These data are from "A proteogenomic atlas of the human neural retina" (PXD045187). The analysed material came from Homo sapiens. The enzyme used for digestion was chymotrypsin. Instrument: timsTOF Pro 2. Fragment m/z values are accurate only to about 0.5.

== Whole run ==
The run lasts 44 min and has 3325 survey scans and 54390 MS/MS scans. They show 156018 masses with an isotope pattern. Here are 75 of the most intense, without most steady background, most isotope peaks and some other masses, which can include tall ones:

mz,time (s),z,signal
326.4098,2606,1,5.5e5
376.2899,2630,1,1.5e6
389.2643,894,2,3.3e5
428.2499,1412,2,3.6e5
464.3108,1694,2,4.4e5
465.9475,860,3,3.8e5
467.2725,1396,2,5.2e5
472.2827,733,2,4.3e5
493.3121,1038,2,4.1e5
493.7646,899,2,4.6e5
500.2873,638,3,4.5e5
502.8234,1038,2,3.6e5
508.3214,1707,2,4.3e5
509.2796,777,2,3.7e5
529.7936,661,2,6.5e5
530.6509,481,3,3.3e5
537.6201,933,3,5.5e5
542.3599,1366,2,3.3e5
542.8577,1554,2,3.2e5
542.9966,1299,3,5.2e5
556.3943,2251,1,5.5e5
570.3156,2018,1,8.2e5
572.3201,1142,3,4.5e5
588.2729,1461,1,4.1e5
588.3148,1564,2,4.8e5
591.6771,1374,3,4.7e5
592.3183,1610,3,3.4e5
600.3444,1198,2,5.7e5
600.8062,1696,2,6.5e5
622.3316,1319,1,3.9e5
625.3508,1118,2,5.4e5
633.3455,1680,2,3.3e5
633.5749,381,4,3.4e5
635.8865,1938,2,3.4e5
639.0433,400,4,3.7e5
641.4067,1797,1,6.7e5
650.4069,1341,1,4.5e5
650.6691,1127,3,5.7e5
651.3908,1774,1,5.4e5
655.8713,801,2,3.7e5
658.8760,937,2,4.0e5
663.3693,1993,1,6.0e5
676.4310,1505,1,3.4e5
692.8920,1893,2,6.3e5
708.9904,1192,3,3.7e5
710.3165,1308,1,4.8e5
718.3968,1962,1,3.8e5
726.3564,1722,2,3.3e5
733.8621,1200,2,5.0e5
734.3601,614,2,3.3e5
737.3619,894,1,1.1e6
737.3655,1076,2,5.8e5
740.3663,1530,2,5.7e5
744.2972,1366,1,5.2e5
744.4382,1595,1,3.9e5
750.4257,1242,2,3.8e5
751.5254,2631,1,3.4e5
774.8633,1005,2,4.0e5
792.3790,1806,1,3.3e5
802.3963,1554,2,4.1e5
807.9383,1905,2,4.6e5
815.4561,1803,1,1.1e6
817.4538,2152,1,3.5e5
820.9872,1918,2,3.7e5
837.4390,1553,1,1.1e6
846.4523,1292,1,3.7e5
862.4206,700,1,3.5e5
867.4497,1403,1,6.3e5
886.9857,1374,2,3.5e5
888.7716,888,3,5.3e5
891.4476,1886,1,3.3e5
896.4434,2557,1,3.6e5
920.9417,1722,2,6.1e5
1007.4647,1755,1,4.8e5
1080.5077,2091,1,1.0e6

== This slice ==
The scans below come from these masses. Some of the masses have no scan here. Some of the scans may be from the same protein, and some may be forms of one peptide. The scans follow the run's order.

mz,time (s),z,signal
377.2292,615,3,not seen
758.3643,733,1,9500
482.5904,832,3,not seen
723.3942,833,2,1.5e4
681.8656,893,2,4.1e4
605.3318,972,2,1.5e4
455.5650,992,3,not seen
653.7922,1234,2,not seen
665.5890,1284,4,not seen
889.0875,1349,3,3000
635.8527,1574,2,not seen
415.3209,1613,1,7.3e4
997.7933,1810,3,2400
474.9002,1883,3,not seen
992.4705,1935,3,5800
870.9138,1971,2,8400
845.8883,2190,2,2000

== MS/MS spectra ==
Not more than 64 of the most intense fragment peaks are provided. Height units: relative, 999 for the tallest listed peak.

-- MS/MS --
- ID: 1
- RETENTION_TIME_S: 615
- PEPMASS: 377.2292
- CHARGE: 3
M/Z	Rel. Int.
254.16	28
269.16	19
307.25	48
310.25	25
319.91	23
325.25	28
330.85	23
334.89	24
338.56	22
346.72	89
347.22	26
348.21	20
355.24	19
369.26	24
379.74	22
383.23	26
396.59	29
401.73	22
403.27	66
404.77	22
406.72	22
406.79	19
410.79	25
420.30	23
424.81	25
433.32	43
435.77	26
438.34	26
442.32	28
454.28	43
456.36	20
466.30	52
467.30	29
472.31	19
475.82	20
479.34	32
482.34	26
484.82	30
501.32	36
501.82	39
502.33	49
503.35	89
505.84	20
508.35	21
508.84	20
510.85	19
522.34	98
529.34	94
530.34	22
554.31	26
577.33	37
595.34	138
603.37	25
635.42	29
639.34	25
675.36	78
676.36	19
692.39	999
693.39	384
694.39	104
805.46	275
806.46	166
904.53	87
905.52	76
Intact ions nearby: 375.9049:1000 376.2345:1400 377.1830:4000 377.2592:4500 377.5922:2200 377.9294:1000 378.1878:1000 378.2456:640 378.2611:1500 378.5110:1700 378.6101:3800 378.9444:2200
Fragment ions:
ion	m/z
y5	692.39
y5 iso1	693.39
y6	805.46
y6 iso1	806.46
y4	595.34
y5++	346.72
y7	904.53
y6++	403.27
y3	466.30
b3-H2O	307.25
y8++	501.32
b3	325.25
b4	438.34
y2	310.25
b7++	410.79
b4-H2O	420.30
Candidate sequences:
1. KPVIPERKY (0.98)

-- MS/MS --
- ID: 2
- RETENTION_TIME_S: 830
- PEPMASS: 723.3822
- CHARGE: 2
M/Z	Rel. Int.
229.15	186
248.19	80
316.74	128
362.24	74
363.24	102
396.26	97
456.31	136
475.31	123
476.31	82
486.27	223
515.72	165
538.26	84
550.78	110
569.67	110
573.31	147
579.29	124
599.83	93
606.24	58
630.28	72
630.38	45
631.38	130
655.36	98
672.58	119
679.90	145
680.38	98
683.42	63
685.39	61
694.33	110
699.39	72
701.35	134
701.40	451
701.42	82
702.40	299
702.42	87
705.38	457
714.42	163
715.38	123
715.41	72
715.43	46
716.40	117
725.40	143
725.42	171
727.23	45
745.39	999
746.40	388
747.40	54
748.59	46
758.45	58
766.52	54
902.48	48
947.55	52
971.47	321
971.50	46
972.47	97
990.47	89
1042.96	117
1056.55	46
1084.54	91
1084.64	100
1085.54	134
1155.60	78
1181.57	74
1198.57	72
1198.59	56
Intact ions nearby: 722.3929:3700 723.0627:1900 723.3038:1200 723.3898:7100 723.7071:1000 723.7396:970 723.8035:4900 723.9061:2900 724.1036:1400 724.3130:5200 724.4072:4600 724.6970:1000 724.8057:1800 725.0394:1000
Fragment ions:
ion	m/z
b7	745.39
y6	701.40
b7 iso1	746.40
b9	971.47
b9++	486.27
p-H2O++	714.42
y12++	679.90
b4	456.31
y4	475.31
b10	1084.64
b11++	599.83
y9	990.47
y2	248.19
y3	362.24
b11-NH3	1181.57
b6	630.28
b11	1198.57
y6-H2O	683.42
a10	1056.55
Candidate sequences:
1. SRLVSSDPEINTK (0.99)

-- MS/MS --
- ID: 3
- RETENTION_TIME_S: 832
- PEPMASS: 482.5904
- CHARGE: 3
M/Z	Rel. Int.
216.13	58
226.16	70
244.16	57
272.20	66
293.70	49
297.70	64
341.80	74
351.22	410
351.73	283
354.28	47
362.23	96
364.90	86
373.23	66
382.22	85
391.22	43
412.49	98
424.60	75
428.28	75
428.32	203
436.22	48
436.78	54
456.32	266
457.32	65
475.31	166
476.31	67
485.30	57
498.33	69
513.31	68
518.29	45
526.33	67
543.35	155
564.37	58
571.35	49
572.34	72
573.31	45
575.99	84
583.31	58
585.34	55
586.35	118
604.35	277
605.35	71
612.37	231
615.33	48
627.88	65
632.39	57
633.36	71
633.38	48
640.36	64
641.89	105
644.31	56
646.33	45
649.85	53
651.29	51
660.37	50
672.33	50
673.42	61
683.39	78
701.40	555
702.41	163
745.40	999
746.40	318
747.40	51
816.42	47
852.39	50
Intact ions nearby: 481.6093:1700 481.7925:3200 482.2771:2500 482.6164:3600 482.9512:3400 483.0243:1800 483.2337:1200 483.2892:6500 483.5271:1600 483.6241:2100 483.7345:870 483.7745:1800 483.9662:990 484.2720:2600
The same neutral mass as scan 2, at another charge and at about the same time. Recurring here: scan 2's b4, b7, y3, y4 and y6.
Fragment ions:
ion	m/z
b7	745.40
y6	701.40
y6++	351.22
b7 iso1	746.40
y5	604.35
b4	456.32
b6-H2O	612.37
a4	428.32
y4	475.31
y6 iso1	702.41
b5	543.35
y5-H2O	586.35
y3	362.23
y5 iso1	605.35
b2-H2O	226.16
y4 iso1	476.31
b5-NH3	526.33
b7++	373.23
a2	216.13
b2	244.16
y7	816.42
Candidate sequences:
1. SRLVSSDPEINTK (0.99)

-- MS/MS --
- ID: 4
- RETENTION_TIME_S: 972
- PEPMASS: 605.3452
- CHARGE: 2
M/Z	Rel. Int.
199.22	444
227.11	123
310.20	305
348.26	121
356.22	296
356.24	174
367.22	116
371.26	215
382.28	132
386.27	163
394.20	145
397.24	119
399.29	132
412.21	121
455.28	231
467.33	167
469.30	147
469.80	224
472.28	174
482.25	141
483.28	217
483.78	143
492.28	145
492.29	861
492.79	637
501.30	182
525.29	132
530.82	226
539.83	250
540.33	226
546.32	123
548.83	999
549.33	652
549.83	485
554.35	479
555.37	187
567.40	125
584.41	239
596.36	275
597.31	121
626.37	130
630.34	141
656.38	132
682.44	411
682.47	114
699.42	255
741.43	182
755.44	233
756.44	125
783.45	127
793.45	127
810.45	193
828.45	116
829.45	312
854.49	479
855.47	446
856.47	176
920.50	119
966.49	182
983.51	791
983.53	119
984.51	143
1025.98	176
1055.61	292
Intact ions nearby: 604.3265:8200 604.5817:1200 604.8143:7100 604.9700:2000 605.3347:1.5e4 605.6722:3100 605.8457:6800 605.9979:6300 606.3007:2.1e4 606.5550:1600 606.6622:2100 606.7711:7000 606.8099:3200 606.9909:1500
Fragment ions:
ion	m/z
y10++	548.83
y9++	492.29
y9	983.51
y5	554.35
y8	854.49
a2	199.22
y6	682.44
y3 or b3	356.22
p-H2O++	596.36
b7	755.44
y4	455.28
y5 iso1	555.37
y9-NH3	966.49
b6	656.38
b7 iso1	756.44
b2	227.11
Candidate sequences:
1. LIEDGKVVTVH (0.99)

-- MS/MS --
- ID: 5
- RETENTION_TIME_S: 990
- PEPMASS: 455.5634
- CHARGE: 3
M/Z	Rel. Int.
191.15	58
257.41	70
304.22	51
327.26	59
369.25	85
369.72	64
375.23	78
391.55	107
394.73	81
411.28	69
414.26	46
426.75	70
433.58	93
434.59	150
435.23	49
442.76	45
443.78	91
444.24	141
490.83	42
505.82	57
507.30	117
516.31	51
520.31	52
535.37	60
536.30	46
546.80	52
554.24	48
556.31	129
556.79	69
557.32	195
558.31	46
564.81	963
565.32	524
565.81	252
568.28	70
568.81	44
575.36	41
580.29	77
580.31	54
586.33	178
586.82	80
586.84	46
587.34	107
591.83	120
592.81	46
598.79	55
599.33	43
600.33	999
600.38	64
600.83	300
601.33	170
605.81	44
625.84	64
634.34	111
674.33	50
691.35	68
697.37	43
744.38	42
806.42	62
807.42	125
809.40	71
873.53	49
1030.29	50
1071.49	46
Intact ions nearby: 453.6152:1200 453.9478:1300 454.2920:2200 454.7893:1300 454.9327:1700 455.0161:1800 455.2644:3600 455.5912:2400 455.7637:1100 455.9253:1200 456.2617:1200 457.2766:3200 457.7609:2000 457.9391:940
Fragment ions: none made
Candidate sequences: unidentified

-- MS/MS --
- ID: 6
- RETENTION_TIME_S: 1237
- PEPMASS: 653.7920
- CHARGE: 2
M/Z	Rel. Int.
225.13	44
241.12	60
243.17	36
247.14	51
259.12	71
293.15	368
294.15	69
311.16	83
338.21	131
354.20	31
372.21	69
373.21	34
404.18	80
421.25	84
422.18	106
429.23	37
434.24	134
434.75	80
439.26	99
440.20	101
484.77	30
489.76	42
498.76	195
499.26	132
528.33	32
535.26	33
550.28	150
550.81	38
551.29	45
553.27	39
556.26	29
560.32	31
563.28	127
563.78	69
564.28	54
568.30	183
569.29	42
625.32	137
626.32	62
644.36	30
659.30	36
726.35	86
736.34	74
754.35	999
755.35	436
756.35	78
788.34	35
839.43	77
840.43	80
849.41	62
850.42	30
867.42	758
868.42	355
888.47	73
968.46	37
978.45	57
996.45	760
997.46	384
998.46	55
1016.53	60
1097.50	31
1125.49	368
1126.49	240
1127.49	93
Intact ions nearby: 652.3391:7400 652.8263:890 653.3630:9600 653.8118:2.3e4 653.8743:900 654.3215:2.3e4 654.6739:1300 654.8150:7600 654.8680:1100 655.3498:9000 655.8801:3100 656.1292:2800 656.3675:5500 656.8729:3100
Fragment ions:
ion	m/z
b7	754.35
b9	996.45
b8	867.42
b7 iso1	755.35
b9 iso1	997.46
y2-H2O	293.15
b10	1125.49
y7	868.42
b10 iso1	1126.49
b9++	498.76
b5	568.30
b5-H2O	550.28
b6	625.32
b8++	434.24
b3	338.21
b10++	563.28
y3-H2O or b4-NH3	422.18
y3	440.20
b4	439.26
a7	726.35
b4-H2O	421.25
y2	311.16
a8	839.43
b7-H2O	736.34
b6 iso1	626.32
b8-H2O	849.41
b9-H2O	978.45
b2	225.13
b5 iso1	569.29
y4	553.27
a9	968.46
y4-H2O	535.26
a10	1097.50
Candidate sequences:
1. SHLTEGELEEY (0.99)

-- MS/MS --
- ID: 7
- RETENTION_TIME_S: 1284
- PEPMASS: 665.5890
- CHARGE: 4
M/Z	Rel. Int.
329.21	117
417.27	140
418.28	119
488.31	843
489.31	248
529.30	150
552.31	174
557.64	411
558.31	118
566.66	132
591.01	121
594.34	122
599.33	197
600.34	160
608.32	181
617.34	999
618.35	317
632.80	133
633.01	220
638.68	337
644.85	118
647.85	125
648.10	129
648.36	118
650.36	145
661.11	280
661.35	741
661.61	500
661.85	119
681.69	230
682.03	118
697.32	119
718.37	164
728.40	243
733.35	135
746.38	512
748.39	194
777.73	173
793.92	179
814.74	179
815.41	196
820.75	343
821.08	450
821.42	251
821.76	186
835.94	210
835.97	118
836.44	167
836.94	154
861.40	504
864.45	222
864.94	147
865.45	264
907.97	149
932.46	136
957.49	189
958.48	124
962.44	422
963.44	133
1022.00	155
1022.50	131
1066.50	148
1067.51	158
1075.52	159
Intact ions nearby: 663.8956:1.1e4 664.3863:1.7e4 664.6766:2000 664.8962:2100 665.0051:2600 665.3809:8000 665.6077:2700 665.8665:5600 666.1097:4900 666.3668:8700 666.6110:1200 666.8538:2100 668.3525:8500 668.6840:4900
Fragment ions:
ion	m/z
y5	617.34
y4	488.31
p-H2O++++	661.35
y6	746.38
y7	861.40
y22+++	821.08
y8	962.44
y14+++	557.64
b18+++	638.68
y5 iso1	618.35
y4 iso1	489.31
b14++ or y6-H2O	728.40
y15++	864.45
y14++	835.94
b18++	957.49
y9	1075.52
b19++	1022.00
y16++	907.97
y19++	1066.50
y3	417.27
b9	932.46
y8 iso1	963.44
b3	329.21
Candidate sequences:
1. AKEAKSETSGPQIKELTDEEAERL (0.99)

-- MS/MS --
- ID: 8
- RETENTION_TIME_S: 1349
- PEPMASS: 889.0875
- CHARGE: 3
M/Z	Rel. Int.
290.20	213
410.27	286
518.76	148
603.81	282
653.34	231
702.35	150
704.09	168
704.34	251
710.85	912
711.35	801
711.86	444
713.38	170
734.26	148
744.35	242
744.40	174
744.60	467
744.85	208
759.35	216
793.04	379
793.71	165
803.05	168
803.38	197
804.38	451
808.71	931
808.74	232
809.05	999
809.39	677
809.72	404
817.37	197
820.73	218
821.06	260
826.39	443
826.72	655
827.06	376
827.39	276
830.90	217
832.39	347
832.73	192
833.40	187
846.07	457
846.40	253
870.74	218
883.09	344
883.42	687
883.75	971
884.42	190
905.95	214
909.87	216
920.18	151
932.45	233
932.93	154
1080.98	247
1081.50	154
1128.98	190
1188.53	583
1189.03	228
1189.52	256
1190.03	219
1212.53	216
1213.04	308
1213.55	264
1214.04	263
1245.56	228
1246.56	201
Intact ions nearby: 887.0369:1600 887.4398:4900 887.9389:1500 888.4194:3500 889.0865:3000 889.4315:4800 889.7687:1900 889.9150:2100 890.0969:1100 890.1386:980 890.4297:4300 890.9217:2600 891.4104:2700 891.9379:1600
Fragment ions:
ion	m/z
y23+++	809.05
b14++	710.85
p-H2O+++	883.42
b23++	1188.53
y8	804.38
b23+++	793.04
y24+++	832.39
y23++	1213.04
b5	410.27
b12++	603.81
b21++	1080.98
b13++	653.34
y12	1245.56
b15++	759.35
y17++	905.95
y3	290.20
y12 iso1	1246.56
y21++	1128.98
Candidate sequences:
1. IGAPANSEDTHLVDPKTDPSDSQTGL (0.90)

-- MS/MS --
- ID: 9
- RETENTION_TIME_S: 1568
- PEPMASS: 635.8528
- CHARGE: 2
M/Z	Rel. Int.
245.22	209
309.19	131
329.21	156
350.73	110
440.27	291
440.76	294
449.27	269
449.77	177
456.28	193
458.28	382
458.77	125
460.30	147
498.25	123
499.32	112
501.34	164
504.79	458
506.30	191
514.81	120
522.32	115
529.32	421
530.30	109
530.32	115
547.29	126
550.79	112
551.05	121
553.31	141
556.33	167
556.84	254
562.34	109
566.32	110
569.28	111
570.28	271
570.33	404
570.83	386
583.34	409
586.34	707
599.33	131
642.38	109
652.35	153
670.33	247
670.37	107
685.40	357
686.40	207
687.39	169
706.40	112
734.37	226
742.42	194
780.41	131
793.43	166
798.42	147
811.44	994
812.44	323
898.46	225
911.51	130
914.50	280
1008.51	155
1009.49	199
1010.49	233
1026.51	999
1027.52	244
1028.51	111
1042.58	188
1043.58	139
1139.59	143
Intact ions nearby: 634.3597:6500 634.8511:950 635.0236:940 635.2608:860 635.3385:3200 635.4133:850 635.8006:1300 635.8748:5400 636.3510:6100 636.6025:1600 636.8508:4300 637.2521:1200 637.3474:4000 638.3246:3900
Fragment ions:
ion	m/z
b10	1026.51
b8	811.44
b6	586.34
b5	529.32
b11++ or y5-H2O	570.33
b4	458.28
y6	685.40
b8 iso1	812.44
b4-H2O	440.27
y9	914.50
b10 iso1	1027.52
b9	898.46
y2	245.22
y6 iso1	686.40
b10-NH3	1009.49
y7	742.42
y10	1042.58
b8-H2O	793.43
a5	501.34
a3	329.21
b10-H2O	1008.51
y4	460.30
b11	1139.59
y10 iso1	1043.58
b6-NH3	569.28
b5 iso1	530.30
Candidate sequences:
1. DLKTAGPQSQLL (0.99)

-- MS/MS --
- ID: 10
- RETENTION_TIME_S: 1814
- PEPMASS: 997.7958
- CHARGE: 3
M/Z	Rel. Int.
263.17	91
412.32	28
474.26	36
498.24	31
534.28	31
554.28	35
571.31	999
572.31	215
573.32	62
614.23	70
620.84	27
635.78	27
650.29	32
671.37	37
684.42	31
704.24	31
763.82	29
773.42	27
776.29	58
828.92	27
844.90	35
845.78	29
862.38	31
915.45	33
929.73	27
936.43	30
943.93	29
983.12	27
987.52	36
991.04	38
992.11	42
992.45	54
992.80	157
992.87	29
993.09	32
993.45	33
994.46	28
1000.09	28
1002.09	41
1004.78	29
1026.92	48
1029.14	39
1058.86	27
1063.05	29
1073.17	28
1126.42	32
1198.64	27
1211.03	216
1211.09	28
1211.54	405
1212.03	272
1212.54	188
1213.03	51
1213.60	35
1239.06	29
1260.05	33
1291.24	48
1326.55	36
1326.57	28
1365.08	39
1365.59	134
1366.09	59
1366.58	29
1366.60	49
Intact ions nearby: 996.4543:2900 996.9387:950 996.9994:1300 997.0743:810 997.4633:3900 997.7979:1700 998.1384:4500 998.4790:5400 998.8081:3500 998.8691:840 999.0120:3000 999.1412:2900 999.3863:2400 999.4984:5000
Fragment ions:
ion	m/z
y5	571.31
b23++	1211.54
y5 iso1	572.31
b26++	1365.59
y2	263.17
y4	474.26
y5-NH3	554.28
Candidate sequences:
1. AGIVVDKPPSTM[+15.9949]QFEDDDHGPPAPPNPF (0.60)

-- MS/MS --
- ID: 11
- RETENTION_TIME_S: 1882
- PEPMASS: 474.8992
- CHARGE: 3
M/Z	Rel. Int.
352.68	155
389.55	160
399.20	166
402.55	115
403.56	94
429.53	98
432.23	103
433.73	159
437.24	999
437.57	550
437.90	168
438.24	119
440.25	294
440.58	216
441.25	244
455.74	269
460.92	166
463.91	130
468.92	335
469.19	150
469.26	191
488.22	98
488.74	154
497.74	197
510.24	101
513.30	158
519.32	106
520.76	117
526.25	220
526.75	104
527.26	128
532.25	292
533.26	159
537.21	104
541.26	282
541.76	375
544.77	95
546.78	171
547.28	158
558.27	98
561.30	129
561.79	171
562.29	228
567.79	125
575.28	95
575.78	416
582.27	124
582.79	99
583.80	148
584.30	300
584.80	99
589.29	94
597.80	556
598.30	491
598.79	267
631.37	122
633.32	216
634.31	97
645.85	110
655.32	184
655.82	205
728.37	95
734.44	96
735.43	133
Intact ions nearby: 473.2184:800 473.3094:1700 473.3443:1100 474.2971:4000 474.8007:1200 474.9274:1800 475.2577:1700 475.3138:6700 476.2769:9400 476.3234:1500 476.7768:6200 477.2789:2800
Fragment ions: none made
Candidate sequences: unassigned

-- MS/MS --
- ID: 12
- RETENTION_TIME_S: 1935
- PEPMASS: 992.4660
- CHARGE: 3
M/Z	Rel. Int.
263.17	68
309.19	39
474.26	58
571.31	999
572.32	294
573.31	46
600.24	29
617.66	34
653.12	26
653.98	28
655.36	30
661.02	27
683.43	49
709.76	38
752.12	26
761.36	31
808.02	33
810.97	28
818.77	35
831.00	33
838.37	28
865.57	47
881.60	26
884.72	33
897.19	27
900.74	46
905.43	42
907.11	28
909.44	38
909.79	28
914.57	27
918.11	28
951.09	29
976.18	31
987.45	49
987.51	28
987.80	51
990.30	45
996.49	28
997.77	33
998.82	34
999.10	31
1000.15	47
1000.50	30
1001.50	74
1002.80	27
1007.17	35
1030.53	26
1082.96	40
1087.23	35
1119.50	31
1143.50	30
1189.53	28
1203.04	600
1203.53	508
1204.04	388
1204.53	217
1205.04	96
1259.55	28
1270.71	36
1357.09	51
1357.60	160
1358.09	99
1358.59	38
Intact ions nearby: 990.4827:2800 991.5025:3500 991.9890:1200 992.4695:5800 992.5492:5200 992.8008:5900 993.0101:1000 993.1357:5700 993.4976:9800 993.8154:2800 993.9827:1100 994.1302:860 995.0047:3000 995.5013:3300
Fragment ions:
ion	m/z
y5	571.31
b23++	1203.04
y5 iso1	572.32
y13-H2O or b26++	1357.60
y2	263.17
y4	474.26
b7	683.43
y10	1030.53
Candidate sequences:
1. AGIVVDKPPSTMQFEDDDHGPPAPPNPF (0.90)

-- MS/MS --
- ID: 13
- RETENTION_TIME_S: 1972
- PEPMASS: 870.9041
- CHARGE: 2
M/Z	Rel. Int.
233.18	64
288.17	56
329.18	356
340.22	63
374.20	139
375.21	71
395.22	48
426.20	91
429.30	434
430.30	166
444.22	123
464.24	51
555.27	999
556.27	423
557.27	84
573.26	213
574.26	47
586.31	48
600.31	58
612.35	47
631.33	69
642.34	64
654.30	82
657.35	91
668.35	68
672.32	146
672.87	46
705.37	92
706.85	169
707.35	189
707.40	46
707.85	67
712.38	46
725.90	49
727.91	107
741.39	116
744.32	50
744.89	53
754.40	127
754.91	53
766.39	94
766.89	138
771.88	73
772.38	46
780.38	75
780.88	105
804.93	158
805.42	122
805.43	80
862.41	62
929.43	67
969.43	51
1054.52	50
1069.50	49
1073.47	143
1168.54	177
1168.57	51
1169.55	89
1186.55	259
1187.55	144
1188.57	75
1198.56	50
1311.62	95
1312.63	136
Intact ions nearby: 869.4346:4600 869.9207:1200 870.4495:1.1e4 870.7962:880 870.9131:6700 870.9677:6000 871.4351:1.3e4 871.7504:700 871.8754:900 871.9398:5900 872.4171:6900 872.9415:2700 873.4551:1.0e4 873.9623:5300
Fragment ions:
ion	m/z
y4	555.27
y4 iso1	556.27
y2	329.18
b10	1186.55
b4	573.26
y10 or b10-H2O	1168.54
b12++	706.85
b5	672.32
b10 iso1	1187.55
b9	1073.47
b3	444.22
b3-H2O	426.20
b5-H2O	654.30
b13++	780.38
y5	668.35
b7	929.43
b11++	642.34
a2	288.17
b8-NH3	969.43
y9	1069.50
b4 iso1	574.26
Candidate sequences:
1. EWQEVEKGSLPEFY (0.99)

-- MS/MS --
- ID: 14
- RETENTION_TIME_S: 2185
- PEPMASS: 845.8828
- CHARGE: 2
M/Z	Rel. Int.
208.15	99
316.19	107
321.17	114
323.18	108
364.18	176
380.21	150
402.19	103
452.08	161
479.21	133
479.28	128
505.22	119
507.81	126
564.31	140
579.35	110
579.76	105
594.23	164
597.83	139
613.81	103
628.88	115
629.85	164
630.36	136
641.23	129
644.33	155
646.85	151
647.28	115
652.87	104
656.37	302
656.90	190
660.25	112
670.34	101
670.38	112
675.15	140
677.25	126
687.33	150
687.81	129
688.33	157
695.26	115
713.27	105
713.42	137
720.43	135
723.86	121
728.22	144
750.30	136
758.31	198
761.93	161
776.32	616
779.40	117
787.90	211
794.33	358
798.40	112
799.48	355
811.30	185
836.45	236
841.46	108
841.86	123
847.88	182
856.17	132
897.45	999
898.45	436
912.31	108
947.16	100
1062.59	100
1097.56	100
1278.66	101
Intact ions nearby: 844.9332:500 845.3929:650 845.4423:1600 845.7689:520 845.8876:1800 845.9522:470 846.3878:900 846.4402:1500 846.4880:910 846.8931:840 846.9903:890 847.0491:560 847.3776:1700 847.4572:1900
Fragment ions:
ion	m/z
y7	897.45
b7-H2O	776.32
y7 iso1	898.45
b7	794.33
y7-H3PO4	799.48
b3	364.18
b5	594.23
y5	687.33
b4	479.21
b6-H2O	677.25
b6	695.26
y5-NH3	670.34
y9	1097.56
Candidate sequences:
1. SFEDDTVPLS[+79.9663]PLKY (0.75)

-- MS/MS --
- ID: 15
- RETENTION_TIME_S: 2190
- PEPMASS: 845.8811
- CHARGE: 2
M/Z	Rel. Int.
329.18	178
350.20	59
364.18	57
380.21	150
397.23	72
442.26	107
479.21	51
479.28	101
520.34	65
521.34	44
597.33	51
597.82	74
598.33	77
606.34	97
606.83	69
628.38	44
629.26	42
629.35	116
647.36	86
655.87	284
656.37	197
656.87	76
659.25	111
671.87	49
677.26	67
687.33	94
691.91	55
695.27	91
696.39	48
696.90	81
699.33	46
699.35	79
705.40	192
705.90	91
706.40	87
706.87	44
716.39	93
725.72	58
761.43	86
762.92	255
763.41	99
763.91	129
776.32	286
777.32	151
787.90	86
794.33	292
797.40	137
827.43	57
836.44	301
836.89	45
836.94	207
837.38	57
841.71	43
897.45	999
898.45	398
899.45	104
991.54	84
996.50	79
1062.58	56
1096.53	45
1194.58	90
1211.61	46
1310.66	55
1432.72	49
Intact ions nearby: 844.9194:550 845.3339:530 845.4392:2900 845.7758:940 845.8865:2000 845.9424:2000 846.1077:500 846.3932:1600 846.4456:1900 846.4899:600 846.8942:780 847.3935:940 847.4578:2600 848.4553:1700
Fragment ions:
ion	m/z
y7	897.45
y7 iso1	898.45
p-H2O++	836.44
b7	794.33
b7-H2O	776.32
b7-H2O iso1	777.32
b4	479.28
y5	687.33
b6	695.27
y10-H2O	1194.58
y8	996.50
y10-H2O++	597.82
y10++	606.83
b6-H2O	677.26
y4	520.34
b3	364.18
y11-NH3	1310.66
b6 iso1	696.39
Candidate sequences:
1. SFEDDTVPLS[+79.9663]PLKY (0.95)

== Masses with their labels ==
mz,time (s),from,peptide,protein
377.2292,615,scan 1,KPVIPERKY,KIAA1191
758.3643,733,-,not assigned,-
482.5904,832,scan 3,SRLVSSDPEINTK,NUDC
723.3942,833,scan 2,SRLVSSDPEINTK,NUDC
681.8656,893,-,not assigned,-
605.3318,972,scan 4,LIEDGKVVTVH,NUDC
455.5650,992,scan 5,not assigned,-
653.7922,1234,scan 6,SHLTEGELEEY,ADD3
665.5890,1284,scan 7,AKEAKSETSGPQIKELTDEEAERL,NUDC
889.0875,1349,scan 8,IGAPANSEDTHLVDPKTDPSDSQTGL,CDKN1B
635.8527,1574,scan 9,DLKTAGPQSQLL,ADD3
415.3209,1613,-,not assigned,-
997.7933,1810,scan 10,AGIVVDKPPSTM[+15.9949]QFEDDDHGPPAPPNPF (uncertain),"ADD3, if the peptide is right"
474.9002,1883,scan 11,not assigned,-
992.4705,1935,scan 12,AGIVVDKPPSTMQFEDDDHGPPAPPNPF,ADD3
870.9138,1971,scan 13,EWQEVEKGSLPEFY,CDKN1B
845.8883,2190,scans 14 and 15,SFEDDTVPLS[+79.9663]PLKY,ADD3

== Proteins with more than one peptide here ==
- Scans 2, 3, 4 and 7: 3 peptides of Nuclear migration protein nudC (NUDC, Q9Y266). These scans cover residues 92-115, 234-244 and 255-267 of its 331 residues.
- Scans 6, 9, 12 and 15: 4 peptides of Gamma-adducin (ADD3, Q9UEY8). These scans cover residues 414-427 and 515-565 of its 706 residues. Scans 10 and 14 may belong here too.
- Scans 8 and 13: 2 peptides of Cyclin-dependent kinase inhibitor 1B (CDKN1B, P46527). These scans cover residues 75-88 and 119-144 of its 198 residues.